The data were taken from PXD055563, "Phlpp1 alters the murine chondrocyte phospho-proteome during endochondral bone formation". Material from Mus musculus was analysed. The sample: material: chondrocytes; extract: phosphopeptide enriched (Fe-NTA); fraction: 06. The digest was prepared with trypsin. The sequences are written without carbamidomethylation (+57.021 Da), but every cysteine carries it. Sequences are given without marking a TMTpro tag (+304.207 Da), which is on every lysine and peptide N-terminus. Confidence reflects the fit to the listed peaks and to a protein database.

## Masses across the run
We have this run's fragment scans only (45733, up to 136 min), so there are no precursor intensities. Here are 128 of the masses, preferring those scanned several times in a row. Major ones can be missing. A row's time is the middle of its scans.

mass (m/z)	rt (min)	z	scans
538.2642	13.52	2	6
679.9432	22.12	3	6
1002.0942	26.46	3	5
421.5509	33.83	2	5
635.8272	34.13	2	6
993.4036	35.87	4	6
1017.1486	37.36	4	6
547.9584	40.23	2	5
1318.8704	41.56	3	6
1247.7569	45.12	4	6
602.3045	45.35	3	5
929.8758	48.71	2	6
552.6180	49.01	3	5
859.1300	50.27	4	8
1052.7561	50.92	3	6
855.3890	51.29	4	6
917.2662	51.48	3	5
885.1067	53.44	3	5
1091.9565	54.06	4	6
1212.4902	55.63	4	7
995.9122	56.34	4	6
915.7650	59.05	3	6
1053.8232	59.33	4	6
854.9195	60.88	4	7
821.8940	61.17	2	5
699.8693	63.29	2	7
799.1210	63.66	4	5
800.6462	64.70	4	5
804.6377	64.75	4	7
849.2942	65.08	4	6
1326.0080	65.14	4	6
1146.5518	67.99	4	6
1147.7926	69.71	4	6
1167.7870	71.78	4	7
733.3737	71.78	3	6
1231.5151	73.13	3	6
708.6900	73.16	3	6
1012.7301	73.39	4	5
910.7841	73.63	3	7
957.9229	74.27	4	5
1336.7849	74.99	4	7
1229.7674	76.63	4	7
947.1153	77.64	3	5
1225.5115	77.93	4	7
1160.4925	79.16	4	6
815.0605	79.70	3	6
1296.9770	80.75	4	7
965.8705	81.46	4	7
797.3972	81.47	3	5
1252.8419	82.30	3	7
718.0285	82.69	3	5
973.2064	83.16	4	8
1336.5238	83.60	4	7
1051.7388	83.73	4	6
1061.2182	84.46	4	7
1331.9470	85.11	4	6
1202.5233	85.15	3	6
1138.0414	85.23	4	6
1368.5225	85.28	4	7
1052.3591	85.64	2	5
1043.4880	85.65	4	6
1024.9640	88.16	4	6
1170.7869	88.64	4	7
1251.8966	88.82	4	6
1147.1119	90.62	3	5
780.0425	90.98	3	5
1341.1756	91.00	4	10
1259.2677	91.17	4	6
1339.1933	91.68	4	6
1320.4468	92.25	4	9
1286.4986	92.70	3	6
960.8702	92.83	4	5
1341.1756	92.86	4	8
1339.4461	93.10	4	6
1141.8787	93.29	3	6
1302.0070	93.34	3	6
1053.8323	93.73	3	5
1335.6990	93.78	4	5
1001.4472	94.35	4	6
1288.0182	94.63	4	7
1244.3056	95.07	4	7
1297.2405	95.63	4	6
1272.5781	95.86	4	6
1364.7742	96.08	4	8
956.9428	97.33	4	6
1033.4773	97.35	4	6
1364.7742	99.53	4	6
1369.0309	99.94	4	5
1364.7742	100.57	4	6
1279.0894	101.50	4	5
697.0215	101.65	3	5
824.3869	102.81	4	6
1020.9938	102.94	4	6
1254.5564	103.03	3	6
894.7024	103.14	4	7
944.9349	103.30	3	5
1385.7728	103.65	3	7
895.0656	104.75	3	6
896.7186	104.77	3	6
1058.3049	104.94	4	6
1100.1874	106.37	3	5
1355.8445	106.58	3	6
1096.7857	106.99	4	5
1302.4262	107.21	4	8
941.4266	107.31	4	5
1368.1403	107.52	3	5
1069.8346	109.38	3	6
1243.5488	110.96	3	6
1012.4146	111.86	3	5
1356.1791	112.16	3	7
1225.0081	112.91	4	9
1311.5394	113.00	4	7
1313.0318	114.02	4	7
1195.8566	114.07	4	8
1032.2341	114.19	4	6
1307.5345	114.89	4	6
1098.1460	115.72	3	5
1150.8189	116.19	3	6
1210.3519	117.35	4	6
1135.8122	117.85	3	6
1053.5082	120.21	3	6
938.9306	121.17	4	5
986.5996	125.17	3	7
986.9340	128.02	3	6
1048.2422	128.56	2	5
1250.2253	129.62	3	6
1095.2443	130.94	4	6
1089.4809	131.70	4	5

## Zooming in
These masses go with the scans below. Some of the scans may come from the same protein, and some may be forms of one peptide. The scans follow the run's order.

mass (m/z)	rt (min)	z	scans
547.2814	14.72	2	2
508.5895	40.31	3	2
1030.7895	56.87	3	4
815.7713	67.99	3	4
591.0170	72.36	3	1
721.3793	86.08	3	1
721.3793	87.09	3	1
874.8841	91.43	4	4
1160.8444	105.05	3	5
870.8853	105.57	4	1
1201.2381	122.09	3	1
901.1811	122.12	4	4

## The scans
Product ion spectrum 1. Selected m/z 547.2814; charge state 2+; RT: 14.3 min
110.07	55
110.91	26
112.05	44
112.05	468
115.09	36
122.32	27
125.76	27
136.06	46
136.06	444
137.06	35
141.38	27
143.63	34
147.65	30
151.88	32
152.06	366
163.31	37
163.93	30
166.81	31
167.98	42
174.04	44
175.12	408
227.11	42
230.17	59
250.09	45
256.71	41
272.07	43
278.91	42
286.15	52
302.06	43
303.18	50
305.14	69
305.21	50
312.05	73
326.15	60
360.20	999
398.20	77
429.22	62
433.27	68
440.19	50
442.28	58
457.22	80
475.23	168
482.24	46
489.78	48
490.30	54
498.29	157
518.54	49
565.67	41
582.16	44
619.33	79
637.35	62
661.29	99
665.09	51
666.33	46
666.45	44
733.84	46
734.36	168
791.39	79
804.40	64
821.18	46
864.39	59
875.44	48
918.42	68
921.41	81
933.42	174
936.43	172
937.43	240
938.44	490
Assignment: QGEDGQR (0.99)
Source protein: Fibronectin (Fn1, P11276) (or a close relative)
Peak annotations:
175.12,y1
303.18,y2
360.20,y3
475.23,y4
661.29,y6
433.27,b1
490.30,b2
619.33,b3
734.36,b4
791.39,b5
286.15,y2-NH3
457.22,y4-H2O
305.21,intact tag

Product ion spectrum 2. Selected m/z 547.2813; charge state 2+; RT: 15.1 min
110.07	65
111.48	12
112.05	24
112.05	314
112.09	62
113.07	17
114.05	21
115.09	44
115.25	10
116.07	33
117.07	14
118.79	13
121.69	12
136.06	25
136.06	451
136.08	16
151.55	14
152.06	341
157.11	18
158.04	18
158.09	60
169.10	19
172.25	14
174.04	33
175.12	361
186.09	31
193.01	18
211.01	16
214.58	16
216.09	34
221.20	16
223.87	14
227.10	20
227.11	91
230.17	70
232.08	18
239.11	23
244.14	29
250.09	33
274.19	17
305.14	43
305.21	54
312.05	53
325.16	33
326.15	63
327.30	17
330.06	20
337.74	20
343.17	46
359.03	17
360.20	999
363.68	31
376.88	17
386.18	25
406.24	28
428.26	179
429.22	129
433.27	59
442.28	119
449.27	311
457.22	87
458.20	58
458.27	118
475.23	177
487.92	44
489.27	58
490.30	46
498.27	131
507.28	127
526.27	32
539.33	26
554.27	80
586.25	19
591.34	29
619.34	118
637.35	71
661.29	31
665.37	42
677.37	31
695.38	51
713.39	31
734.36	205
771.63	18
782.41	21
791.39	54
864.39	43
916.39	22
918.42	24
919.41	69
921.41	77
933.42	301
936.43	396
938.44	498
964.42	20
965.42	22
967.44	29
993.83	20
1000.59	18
The same precursor as scan 1. Shared peaks include that scan's b2, b3, b4, b5, y1, y3, y4 and y6.
Assignment: QGEDGQR (0.98)
Source protein: Fibronectin (Fn1, P11276) (or a close relative)
Peak annotations:
175.12,y1
360.20,y3
475.23,y4
661.29,y6
433.27,b1
490.30,b2
619.34,b3
734.36,b4
791.39,b5
157.11,y1-H2O
158.09,y1-NH3
343.17,y3-NH3
457.22,y4-H2O
458.20,y4-NH3
586.25,y5-H2O
591.34,a3
112.09,imm(R-NH3)
305.21,intact tag

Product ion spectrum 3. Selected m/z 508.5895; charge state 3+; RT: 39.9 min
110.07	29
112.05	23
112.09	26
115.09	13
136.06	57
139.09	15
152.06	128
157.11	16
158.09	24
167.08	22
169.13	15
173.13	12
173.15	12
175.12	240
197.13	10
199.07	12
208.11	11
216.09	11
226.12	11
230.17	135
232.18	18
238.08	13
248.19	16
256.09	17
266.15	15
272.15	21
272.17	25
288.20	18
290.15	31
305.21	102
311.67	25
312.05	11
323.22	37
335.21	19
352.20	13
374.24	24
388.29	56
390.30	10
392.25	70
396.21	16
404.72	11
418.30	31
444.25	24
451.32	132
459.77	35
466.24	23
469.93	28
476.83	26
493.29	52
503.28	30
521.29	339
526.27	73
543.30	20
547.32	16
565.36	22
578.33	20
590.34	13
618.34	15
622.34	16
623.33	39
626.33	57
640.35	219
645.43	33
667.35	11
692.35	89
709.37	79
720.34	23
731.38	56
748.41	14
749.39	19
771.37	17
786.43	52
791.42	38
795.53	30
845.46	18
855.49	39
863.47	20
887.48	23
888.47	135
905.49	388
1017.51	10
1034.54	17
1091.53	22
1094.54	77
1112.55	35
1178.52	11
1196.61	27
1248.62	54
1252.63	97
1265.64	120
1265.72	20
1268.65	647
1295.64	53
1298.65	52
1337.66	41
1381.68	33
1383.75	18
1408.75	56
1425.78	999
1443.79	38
Assignment: SEPVS[Phospho]PPRDR (0.99)
Source protein: Myocyte-specific enhancer factor 2C (Mef2c, Q8CFN5)
Peak annotations:
175.12,y1
290.15,y2
543.30,y4
272.15,y4 2+
640.35,y5
392.25,b1
521.29,b2
618.34,b3
157.11,y1-H2O
158.09,y1-NH3
526.27,y4-NH3
622.34,y5-H2O
623.33,y5-NH3
311.67,y5-H2O 2+
709.37,y6-H3PO4
404.72,y7-H3PO4 2+
905.49,y8-H3PO4
1034.54,y9-H3PO4
503.28,b2-H2O
786.43,b5-H3PO4
626.33,b9-H3PO4 2+
493.29,a2
590.34,a3
466.24,PPRD internal
112.09,imm(R-NH3)
305.21,intact tag

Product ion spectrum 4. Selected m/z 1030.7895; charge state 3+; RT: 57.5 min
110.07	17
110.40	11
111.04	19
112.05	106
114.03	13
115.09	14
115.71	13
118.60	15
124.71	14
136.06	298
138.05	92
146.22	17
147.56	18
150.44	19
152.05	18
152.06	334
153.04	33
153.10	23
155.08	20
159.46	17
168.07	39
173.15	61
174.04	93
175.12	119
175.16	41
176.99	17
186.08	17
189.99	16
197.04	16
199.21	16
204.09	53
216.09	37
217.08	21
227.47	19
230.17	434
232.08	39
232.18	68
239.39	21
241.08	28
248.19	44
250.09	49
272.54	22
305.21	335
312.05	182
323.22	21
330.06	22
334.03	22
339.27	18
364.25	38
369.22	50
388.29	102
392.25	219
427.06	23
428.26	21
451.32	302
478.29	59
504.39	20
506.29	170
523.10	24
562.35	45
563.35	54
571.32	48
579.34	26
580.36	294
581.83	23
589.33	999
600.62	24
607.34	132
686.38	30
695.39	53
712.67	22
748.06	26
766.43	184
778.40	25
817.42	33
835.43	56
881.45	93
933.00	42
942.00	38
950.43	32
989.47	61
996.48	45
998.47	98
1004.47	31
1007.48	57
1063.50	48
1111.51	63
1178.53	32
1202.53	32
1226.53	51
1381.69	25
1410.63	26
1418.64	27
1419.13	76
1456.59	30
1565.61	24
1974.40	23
Assignment: SNT[Phospho]PMGDKDDDDDDDADEK (0.99)
Source protein: E3 ubiquitin-protein ligase UBR4 (Ubr4, A2AN08)
Peak annotations:
451.32,y1
580.36,y2
695.39,y3
766.43,y4
881.45,y5
996.48,y6
1111.51,y7
1226.53,y8
1456.59,y10
1202.53,y16 2+
392.25,b1
506.29,b2
562.35,y2-H2O
589.33,b3-H3PO4
686.38,b4-H3PO4
817.42,b5-H3PO4
989.47,b7-H3PO4
364.25,a1
478.29,a2
305.21,intact tag

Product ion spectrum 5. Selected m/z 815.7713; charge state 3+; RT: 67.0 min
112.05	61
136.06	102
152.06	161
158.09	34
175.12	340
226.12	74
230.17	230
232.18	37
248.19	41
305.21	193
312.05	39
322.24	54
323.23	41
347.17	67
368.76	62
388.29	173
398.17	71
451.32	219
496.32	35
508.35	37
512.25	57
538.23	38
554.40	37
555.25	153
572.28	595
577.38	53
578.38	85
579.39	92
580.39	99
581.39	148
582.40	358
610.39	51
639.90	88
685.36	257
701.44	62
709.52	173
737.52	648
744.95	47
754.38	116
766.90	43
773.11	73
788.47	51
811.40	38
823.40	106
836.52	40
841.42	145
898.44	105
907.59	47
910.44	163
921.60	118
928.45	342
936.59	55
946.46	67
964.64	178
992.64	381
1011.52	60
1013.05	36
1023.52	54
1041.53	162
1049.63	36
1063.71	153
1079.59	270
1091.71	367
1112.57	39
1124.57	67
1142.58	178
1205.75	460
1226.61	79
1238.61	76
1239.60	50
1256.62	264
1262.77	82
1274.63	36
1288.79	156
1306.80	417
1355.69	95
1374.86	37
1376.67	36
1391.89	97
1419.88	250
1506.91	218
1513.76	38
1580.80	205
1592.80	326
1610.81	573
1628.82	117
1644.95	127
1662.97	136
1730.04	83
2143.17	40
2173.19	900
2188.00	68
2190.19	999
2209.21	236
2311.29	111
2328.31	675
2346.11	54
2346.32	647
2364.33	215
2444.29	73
Assignment: KPSAVNTLSSS[Phospho]LPQGDR (0.55) or KPSAVNTLSS[Phospho]SLPQGDR (0.40)
These differ only in where the modification sits.
Source protein: Transient receptor potential cation channel subfamily M member 7 (Trpm7, Q923J1)
Peak annotations, assuming the first:
175.12,y1
347.17,y3
572.28,y5
685.36,y6
737.52,b1
921.60,b3
992.64,b4
1091.71,b5
1205.75,b6
1306.80,b7
1419.88,b8
1506.91,b9
158.09,y1-NH3
555.25,y5-NH3
754.38,y7-H3PO4
841.42,y8-H3PO4
928.45,y9-H3PO4
1041.53,y10-H3PO4
1142.58,y11-H3PO4
1256.62,y12-H3PO4
1355.69,y13-H3PO4
1513.76,y15-H3PO4
1610.81,y16-H3PO4
1288.79,b7-H2O
701.44,b8-H2O 2+
744.95,b9-H2O 2+
788.47,b10-H2O 2+
1662.97,b11-H3PO4
709.52,a1
964.64,a4
1063.71,a5
1391.89,a8
226.12,PQ internal
398.17,PQGD internal
305.21,intact tag

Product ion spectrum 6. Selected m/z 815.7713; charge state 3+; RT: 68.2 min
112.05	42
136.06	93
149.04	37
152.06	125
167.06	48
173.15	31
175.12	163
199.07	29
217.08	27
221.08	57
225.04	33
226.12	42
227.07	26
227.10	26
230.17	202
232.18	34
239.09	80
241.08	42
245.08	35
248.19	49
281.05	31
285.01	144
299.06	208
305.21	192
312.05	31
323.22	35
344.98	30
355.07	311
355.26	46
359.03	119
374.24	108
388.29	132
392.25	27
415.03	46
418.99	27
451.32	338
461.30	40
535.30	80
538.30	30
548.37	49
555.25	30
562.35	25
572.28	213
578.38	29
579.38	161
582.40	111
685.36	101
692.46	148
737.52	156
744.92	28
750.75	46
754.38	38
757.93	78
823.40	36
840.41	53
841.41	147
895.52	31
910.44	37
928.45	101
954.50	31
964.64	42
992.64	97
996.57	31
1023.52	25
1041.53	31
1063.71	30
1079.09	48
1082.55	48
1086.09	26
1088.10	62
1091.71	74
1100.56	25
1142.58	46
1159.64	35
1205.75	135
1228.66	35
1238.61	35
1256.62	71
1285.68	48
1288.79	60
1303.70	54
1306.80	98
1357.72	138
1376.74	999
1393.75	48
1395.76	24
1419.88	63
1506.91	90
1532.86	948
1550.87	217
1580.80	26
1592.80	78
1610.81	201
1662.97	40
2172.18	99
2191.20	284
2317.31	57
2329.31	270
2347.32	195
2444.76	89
Assignment: KPSAVNTLSSS[Phospho]LPQGDR (0.75) or KPSAVNTLSS[Phospho]SLPQGDR (0.20)
These differ only in where the modification sits.
Source protein: Transient receptor potential cation channel subfamily M member 7 (Trpm7, Q923J1)
Peak annotations, assuming the first:
175.12,y1
572.28,y5
685.36,y6
737.52,b1
461.30,b3 2+
992.64,b4
1091.71,b5
1205.75,b6
1306.80,b7
1419.88,b8
1506.91,b9
555.25,y5-NH3
754.38,y7-H3PO4
841.41,y8-H3PO4
928.45,y9-H3PO4
1041.53,y10-H3PO4
1142.58,y11-H3PO4
1256.62,y12-H3PO4
1610.81,y16-H3PO4
1288.79,b7-H2O
1662.97,b11-H3PO4
964.64,a4
1063.71,a5
305.21,intact tag

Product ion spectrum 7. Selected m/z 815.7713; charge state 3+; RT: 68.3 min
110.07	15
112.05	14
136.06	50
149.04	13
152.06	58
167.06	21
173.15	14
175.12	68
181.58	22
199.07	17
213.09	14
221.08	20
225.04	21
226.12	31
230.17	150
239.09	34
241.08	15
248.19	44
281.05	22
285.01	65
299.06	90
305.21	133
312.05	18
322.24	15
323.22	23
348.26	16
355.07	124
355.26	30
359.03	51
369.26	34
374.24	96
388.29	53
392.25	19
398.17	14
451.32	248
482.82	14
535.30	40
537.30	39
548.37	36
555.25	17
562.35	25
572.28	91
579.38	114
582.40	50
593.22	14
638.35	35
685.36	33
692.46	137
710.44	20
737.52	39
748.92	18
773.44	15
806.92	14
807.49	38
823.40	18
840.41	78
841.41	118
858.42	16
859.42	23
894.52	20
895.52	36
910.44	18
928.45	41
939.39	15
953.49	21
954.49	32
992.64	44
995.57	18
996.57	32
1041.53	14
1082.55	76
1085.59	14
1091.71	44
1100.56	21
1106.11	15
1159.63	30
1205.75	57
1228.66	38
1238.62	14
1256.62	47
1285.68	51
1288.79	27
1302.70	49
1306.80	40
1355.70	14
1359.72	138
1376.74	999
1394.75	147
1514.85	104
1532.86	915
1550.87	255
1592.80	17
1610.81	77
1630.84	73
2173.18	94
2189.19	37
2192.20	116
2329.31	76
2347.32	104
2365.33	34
Assignment: KPSAVNTLSS[Phospho]SLPQGDR (0.40) or KPSAVNTLSSS[Phospho]LPQGDR (0.30) or KPSAVNTLS[Phospho]SSLPQGDR (0.20)
These differ only in where the modification sits.
Source protein: Transient receptor potential cation channel subfamily M member 7 (Trpm7, Q923J1)
Peak annotations, assuming the first:
175.12,y1
572.28,y5
685.36,y6
939.39,y8
737.52,b1
369.26,b1 2+
992.64,b4
1091.71,b5
1205.75,b6
1306.80,b7
710.44,b8 2+
555.25,y5-NH3
841.41,y8-H3PO4
928.45,y9-H3PO4
1041.53,y10-H3PO4
1256.62,y12-H3PO4
1355.70,y13-H3PO4
1610.81,y16-H3PO4
1288.79,b7-H2O
305.21,intact tag

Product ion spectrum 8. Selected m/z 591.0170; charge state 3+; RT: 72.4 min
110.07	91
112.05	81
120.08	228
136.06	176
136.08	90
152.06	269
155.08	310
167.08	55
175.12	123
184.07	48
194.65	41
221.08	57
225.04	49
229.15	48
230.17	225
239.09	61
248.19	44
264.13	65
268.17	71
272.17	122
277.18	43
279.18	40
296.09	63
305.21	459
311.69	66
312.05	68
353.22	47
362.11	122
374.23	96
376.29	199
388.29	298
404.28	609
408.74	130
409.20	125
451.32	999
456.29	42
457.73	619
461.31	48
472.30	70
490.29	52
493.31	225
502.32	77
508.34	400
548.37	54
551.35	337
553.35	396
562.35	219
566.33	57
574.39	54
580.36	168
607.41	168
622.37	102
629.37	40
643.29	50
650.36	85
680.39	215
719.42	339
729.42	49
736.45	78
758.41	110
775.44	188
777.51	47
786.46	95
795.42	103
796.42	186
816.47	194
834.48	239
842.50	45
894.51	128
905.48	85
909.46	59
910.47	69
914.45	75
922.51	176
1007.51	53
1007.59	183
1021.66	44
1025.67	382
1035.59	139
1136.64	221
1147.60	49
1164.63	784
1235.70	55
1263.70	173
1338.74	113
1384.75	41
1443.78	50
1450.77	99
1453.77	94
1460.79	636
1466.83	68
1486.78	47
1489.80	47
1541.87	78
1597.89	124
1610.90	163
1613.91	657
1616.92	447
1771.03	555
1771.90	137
Assignment: RANEFLEVGK (0.99)
Source protein: Eukaryotic translation initiation factor 3 subunit A (Eif3a, P23116)
Peak annotations:
451.32,y1
508.34,y2
607.41,y3
736.45,y4
775.44,b4
922.51,b5
1035.59,b6
1164.63,b7
1263.70,b8
719.42,y4-NH3
490.29,y6-NH3 2+
629.37,b3-NH3
758.41,b4-NH3
905.48,b5-NH3
1147.60,b7-NH3
894.51,a5
1007.59,a6
1136.64,a7
1235.70,a8
1771.03,precursor
120.08,imm(F)
305.21,intact tag

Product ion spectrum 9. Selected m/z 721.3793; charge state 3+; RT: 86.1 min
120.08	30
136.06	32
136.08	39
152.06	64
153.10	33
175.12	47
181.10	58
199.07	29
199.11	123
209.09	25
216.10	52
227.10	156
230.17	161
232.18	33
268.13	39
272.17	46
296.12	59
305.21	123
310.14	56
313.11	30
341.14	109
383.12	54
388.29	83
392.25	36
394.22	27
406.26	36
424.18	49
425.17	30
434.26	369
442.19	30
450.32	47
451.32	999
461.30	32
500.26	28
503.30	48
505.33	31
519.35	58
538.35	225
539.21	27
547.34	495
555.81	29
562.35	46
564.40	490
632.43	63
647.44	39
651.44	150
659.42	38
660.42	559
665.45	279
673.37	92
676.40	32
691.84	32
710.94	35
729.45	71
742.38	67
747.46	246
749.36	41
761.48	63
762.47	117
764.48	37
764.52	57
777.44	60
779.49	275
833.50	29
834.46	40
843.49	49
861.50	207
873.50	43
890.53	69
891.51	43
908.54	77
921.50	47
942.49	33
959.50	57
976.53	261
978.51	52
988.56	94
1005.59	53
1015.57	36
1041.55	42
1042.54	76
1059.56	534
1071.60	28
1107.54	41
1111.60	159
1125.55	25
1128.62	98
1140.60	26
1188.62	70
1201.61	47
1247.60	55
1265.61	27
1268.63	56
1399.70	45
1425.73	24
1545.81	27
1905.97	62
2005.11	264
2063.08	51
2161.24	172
Assignment: ELLSNDT[Phospho]PENTLK (0.99)
Source protein: Transient receptor potential cation channel subfamily M member 7 (Trpm7, Q923J1)
Peak annotations:
451.32,y1
564.40,y2
665.45,y3
779.49,y4
908.54,y5
1005.59,y6
503.30,y6 2+
434.26,b1
547.34,b2
660.42,b3
747.46,b4
861.50,b5
976.53,b6
647.44,y3-H2O
761.48,y4-H2O
762.47,y4-NH3
890.53,y5-H2O
891.51,y5-NH3
988.56,y6-NH3
729.45,b4-H2O
843.49,b5-H2O
959.50,b6-NH3
1059.56,b7-H3PO4
1399.70,b10-H3PO4
406.26,a1
519.35,a2
632.43,a3
833.50,a5
199.11,PE-CO internal
209.09,PE-H2O internal
216.10,NT internal
227.10,PE internal
341.14,PEN internal
442.19,PENT internal
305.21,intact tag

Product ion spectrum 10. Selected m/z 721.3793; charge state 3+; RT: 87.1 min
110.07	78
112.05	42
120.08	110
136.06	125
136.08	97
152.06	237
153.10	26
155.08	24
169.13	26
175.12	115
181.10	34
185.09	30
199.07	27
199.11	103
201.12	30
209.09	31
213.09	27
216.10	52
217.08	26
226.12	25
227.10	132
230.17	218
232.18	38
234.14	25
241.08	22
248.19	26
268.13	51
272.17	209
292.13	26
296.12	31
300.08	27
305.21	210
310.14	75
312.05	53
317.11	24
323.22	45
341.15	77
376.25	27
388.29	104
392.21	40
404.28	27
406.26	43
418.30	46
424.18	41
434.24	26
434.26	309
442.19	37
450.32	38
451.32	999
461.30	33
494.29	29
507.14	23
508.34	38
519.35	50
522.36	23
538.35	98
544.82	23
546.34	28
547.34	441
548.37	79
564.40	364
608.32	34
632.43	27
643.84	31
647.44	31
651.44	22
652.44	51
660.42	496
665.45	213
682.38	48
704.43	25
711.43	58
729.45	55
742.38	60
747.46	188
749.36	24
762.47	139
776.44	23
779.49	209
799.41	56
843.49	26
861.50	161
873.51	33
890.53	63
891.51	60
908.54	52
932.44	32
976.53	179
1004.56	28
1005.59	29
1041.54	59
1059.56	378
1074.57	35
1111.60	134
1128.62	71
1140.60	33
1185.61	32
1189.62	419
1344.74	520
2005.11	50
The same precursor as scan 9. Shared peaks include that scan's b5, b6, y1, y2, y3, y4, y5 and y6.
Assignment: ELLSNDT[Phospho]PENTLK (0.99)
Source protein: Transient receptor potential cation channel subfamily M member 7 (Trpm7, Q923J1)
Peak annotations:
451.32,y1
564.40,y2
665.45,y3
779.49,y4
908.54,y5
1005.59,y6
434.26,b1
547.34,b2
660.42,b3
747.46,b4
861.50,b5
976.53,b6
647.44,y3-H2O
762.47,y4-NH3
890.53,y5-H2O
891.51,y5-NH3
494.29,y6-H2O 2+
544.82,y7-H3PO4 2+
729.45,b4-H2O
843.49,b5-H2O
1059.56,b7-H3PO4
406.26,a1
519.35,a2
632.43,a3
199.11,PE-CO internal
201.12,LS internal
209.09,PE-H2O internal
216.10,NT internal
227.10,PE internal
317.11,SND internal
341.15,PEN internal
442.19,PENT internal
305.21,intact tag

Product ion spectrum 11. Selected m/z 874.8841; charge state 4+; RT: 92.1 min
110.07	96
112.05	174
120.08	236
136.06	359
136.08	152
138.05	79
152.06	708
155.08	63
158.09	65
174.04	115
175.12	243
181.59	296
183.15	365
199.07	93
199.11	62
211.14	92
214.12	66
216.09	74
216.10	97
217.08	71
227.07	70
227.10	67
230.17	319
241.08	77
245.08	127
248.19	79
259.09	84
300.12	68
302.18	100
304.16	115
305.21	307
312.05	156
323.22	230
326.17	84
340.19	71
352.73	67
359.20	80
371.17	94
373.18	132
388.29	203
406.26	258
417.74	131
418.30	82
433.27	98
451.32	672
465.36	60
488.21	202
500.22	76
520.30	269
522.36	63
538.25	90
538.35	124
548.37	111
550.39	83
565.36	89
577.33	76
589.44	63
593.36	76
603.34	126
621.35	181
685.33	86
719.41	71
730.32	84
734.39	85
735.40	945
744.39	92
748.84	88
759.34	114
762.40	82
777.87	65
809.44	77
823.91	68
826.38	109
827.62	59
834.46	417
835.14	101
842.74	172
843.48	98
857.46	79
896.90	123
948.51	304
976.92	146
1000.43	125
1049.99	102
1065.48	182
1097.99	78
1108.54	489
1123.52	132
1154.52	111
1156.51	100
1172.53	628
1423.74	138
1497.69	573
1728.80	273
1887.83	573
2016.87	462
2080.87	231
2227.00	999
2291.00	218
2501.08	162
Assignment: TNTNVNCPIECFM[Oxidation]PLDVQADRDDS[Phospho]RE (0.99)
Source protein: Fibronectin (Fn1, P11276)
Peak annotations:
304.16,y2
406.26,b1
520.30,b2
621.35,b3
735.40,b4
834.46,b5
948.51,b6
1108.54,b7
2227.00,b16
373.18,y3-H3PO4
488.21,y4-H3PO4
759.34,y6-H3PO4
1172.53,y10-H3PO4
1497.69,y13-H3PO4
2080.87,y17-H3PO4
2291.00,y19-H3PO4
603.34,b3-H2O
593.36,a3
326.17,PLD internal
340.19,PIE internal
371.17,CPI internal
500.22,CPIE internal
120.08,imm(F)
305.21,intact tag

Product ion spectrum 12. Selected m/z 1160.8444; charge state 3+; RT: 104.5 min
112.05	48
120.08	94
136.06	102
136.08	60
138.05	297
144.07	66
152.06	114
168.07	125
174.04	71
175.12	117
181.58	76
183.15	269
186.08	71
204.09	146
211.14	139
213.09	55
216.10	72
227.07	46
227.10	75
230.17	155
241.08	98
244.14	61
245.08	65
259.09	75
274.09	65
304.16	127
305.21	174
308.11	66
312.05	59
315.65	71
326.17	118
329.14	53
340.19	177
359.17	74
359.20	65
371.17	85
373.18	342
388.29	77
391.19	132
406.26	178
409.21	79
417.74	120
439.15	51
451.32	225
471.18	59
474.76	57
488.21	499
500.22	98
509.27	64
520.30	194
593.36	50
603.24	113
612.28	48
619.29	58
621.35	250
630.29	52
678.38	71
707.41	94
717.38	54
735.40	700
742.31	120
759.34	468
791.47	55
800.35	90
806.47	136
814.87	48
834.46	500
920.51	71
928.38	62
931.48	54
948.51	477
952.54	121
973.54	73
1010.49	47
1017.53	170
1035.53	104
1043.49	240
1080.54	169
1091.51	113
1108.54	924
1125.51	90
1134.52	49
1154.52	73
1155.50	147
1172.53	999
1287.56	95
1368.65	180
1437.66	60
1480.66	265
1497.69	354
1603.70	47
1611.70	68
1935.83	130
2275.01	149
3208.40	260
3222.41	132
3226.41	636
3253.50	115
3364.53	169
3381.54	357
Compared with scan 11, the neutral mass is about 16.00 Da lighter. Recurring here: scan 11's b1, b2, b3, b4, b5, b6, b7 and y2.
Assignment: TNTNVNCPIECFMPLDVQADRDDS[Phospho]RE (0.99)
Source protein: Fibronectin (Fn1, P11276)
Peak annotations:
304.16,y2
406.26,b1
520.30,b2
621.35,b3
735.40,b4
834.46,b5
948.51,b6
1108.54,b7
373.18,y3-H3PO4
488.21,y4-H3PO4
603.24,y5-H3PO4
759.34,y6-H3PO4
1172.53,y10-H3PO4
1287.56,y11-H3PO4
1497.69,y13-H3PO4
814.87,y14-H3PO4 2+
1935.83,y16-H3PO4
2275.01,y19-H3PO4
717.38,b4-H2O
931.48,b6-NH3
1091.51,b7-NH3
593.36,a3
806.47,a5
920.51,a6
1080.54,a7
183.15,PI-CO internal
211.14,PI internal
216.10,NT internal
308.11,CF internal
326.17,PLD internal
340.19,PIE internal
371.17,CPI internal
439.15,CFM internal
500.22,CPIE internal
120.08,imm(F)
305.21,intact tag

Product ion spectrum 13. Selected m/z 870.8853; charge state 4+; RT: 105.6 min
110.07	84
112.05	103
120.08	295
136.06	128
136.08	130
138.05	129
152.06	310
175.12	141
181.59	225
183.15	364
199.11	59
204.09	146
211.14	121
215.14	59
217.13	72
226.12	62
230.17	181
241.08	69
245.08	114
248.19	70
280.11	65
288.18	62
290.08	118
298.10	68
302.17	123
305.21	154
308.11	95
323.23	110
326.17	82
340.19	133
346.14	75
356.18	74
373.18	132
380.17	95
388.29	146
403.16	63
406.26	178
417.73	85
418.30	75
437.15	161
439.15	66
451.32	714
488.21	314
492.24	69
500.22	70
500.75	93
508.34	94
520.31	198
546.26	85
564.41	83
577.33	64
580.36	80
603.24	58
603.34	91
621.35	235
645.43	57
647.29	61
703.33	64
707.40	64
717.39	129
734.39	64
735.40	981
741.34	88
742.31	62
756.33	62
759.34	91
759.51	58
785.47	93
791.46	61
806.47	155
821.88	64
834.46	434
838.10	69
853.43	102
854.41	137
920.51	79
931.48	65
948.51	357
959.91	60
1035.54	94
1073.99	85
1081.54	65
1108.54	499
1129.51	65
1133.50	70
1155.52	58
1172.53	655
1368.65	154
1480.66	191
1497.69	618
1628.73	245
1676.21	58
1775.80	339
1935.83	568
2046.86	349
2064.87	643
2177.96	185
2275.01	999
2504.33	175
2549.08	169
Same neutral mass as scan 12, at another charge. The peaks in common include that scan's b1, b2, b3, b4, b5, b6 and b7.
Assignment: TNTNVNCPIECFMPLDVQADRDDS[Phospho]RE (0.99)
Source protein: Fibronectin (Fn1, P11276)
Peak annotations:
406.26,b1
520.31,b2
621.35,b3
735.40,b4
834.46,b5
948.51,b6
1108.54,b7
373.18,y3-H3PO4
488.21,y4-H3PO4
603.24,y5-H3PO4
759.34,y6-H3PO4
380.17,y6-H3PO4 2+
1172.53,y10-H3PO4
1497.69,y13-H3PO4
1628.73,y14-H3PO4
1775.80,y15-H3PO4
1935.83,y16-H3PO4
2064.87,y17-H3PO4
2177.96,y18-H3PO4
2275.01,y19-H3PO4
2549.08,y21-H3PO4
603.34,b3-H2O
717.39,b4-H2O
931.48,b6-NH3
707.40,a4
806.47,a5
920.51,a6
183.15,PI-CO internal
211.14,PI internal
280.11,CF-CO internal
290.08,EC internal
308.11,CF internal
326.17,PLD internal
340.19,PIE internal
403.16,IEC internal
437.15,ECF internal
439.15,CFM internal
500.22,CPIE internal
647.29,PIECF internal
120.08,imm(F)
305.21,intact tag

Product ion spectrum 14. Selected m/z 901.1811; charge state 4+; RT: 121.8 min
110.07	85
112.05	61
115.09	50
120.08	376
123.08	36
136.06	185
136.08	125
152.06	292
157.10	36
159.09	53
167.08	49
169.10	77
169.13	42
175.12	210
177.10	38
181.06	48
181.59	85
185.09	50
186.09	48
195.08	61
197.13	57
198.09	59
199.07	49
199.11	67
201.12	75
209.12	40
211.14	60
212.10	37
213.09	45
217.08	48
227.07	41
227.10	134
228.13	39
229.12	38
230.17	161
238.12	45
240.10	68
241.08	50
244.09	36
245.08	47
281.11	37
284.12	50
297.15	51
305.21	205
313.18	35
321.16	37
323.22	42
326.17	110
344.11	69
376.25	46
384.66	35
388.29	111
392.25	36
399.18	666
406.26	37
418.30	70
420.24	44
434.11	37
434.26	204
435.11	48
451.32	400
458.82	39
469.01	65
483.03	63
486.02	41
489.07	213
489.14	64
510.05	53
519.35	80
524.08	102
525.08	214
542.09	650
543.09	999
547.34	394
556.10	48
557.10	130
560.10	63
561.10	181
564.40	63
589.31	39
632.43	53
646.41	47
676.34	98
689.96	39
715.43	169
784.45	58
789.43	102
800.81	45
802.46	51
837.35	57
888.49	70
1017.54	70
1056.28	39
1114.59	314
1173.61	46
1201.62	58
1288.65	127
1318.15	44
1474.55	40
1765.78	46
Assignment: ELPASEGGAGQS[Phospho]PADSGASLFSSPEVLSVWER (0.65) or ELPASEGGAGQSPADSGAS[Phospho]LFSSPEVLSVWER (0.10) or ELPASEGGAGQSPADS[Phospho]GASLFSSPEVLSVWER (0.10)
These differ only in where the modification sits.
Source protein: Rab11 family-interacting protein 5 (Rab11fip5, Q6ZQ33)
Peak annotations, assuming the first:
175.12,y1
589.31,y4
676.34,y5
789.43,y6
888.49,y7
1017.54,y8
1114.59,y9
1201.62,y10
1288.65,y11
434.26,b1
547.34,b2
715.43,b4
802.46,b5
1173.61,b10
784.45,b5-H2O
406.26,a1
519.35,a2
186.09,GGA internal
244.09,EGG internal
284.12,PAD internal
326.17,PEV internal
120.08,imm(F)
159.09,imm(W)
305.21,intact tag

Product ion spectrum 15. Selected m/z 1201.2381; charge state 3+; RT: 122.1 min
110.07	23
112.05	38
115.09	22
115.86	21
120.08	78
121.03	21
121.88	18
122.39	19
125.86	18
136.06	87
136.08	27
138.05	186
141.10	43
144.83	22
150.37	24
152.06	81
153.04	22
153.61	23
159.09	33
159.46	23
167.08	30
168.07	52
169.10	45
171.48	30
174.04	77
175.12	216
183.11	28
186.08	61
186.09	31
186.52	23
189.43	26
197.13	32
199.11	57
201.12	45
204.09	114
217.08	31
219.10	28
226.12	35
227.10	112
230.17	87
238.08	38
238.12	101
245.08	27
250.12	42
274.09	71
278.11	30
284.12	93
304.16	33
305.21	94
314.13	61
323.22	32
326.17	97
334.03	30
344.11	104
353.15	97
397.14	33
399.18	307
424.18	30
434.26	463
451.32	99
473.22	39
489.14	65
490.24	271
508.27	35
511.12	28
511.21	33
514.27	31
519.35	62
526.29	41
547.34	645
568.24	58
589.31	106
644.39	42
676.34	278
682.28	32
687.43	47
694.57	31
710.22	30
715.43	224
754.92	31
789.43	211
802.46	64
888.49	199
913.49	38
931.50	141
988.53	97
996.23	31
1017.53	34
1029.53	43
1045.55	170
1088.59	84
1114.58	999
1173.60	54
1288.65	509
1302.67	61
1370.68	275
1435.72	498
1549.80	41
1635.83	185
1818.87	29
Assignment: ELPASEGGAGQS[Phospho]PADSGASLFSSPEVLSVWER (0.85) or ELPASEGGAGQSPADS[Phospho]GASLFSSPEVLSVWER (0.15)
These differ only in where the modification sits.
Source protein: Rab11 family-interacting protein 5 (Rab11fip5, Q6ZQ33)
Peak annotations, assuming the first:
175.12,y1
304.16,y2
490.24,y3
589.31,y4
676.34,y5
789.43,y6
888.49,y7
1017.53,y8
1114.58,y9
1288.65,y11
1435.72,y12
1635.83,y14
434.26,b1
547.34,b2
644.39,b3
715.43,b4
802.46,b5
931.50,b6
988.53,b7
1045.55,b8
1173.60,b10
473.22,y3-NH3
913.49,b6-H2O
1370.68,b12-H3PO4
519.35,a2
687.43,a4
141.10,PA-CO internal
169.10,PA internal
183.11,SL-H2O internal
186.09,GQ internal
199.11,PE-CO internal
201.12,SL internal
217.08,SE internal
227.10,PE internal
284.12,PAD internal
314.13,SPE internal
326.17,PEV internal
526.29,PEVLS internal
120.08,imm(F)
159.09,imm(W)
305.21,intact tag

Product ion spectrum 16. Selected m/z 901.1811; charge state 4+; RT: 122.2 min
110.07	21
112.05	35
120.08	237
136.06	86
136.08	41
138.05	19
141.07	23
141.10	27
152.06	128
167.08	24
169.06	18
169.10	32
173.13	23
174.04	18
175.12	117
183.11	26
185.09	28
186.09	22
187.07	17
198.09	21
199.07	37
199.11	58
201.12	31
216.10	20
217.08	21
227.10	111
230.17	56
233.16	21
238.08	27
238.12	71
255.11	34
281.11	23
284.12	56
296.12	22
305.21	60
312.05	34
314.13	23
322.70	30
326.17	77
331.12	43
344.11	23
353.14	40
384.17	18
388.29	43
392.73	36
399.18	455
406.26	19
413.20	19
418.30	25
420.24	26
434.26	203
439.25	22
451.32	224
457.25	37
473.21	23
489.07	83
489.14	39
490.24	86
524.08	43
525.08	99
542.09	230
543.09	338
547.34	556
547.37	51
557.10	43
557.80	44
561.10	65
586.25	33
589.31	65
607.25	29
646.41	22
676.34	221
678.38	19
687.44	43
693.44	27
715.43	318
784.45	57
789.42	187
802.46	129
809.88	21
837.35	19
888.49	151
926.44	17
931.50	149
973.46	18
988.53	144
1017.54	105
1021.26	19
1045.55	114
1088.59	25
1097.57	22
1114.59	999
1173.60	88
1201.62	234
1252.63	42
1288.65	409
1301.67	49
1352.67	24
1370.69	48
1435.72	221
The same neutral mass as scan 15, in a different charge state and at about the same time. The peaks in common include that scan's y4, y5, y6, y7, y8, y9, y11 and y12.
Assignment: ELPASEGGAGQS[Phospho]PADSGASLFSSPEVLSVWER (0.75) or ELPASEGGAGQSPADS[Phospho]GASLFSSPEVLSVWER (0.10) or ELPASEGGAGQSPADSGAS[Phospho]LFSSPEVLSVWER (0.10)
These differ only in where the modification sits.
Source protein: Rab11 family-interacting protein 5 (Rab11fip5, Q6ZQ33)
Peak annotations, assuming the first:
175.12,y1
490.24,y3
589.31,y4
676.34,y5
789.42,y6
888.49,y7
1017.54,y8
1114.59,y9
557.80,y9 2+
1201.62,y10
1288.65,y11
1435.72,y12
434.26,b1
547.34,b2
715.43,b4
802.46,b5
931.50,b6
988.53,b7
1045.55,b8
1173.60,b10
1301.67,b11
473.21,y3-NH3
1097.57,y9-NH3
784.45,b5-H2O
1370.69,b12-H3PO4
406.26,a1
687.44,a4
141.10,PA-CO internal
167.08,SP-H2O internal
169.06,EG-H2O internal
169.10,PA internal
173.13,SL-CO internal
183.11,SL-H2O internal
185.09,SP internal
186.09,GQ internal
187.07,EG internal
198.09,SGA-H2O internal
199.07,SE-H2O internal
199.11,PE-CO internal
201.12,SL internal
216.10,SGA internal
217.08,SE internal
227.10,PE internal
284.12,PAD internal
296.12,SPE-H2O internal
314.13,SPE internal
326.17,PEV internal
331.12,SEGG internal
413.20,SPEV internal
439.25,PEVL internal
120.08,imm(F)
305.21,intact tag

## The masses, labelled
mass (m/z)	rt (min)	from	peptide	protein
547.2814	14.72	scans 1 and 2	QGEDGQR	Fn1 (or a close relative)
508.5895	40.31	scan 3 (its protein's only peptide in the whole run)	SEPVS[Phospho]PPRDR	Mef2c (rests on one peptide)
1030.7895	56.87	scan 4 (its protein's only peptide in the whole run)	SNT[Phospho]PMGDKDDDDDDDADEK	Ubr4 (rests on one peptide)
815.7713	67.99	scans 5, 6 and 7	KPSAVNTLSSS[Phospho]LPQGDR (site uncertain)	Trpm7
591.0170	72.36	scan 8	RANEFLEVGK	Eif3a
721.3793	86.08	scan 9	ELLSNDT[Phospho]PENTLK	Trpm7
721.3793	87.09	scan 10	ELLSNDT[Phospho]PENTLK	Trpm7
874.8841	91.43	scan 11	TNTNVNCPIECFM[Oxidation]PLDVQADRDDS[Phospho]RE	Fn1
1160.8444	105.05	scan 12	TNTNVNCPIECFMPLDVQADRDDS[Phospho]RE	Fn1
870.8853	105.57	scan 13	TNTNVNCPIECFMPLDVQADRDDS[Phospho]RE	Fn1
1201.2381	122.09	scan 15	ELPASEGGAGQS[Phospho]PADSGASLFSSPEVLSVWER (site uncertain)	Rab11fip5
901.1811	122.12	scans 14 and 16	ELPASEGGAGQS[Phospho]PADSGASLFSSPEVLSVWER (site uncertain)	Rab11fip5

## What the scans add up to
- Scans 1, 2, 11, 12 and 13: 2 peptides of Fibronectin (Fn1, P11276). These scans cover residues 2357-2363 and 2452-2477 of its 2477 residues. 1 of the peptides could also come from a close relative.
- Scans 5, 6, 7, 9 and 10: 2 peptides of Transient receptor potential cation channel subfamily M member 7 (Trpm7, Q923J1). These scans cover residues 1290-1306 and 1460-1472 of its 1863 residues.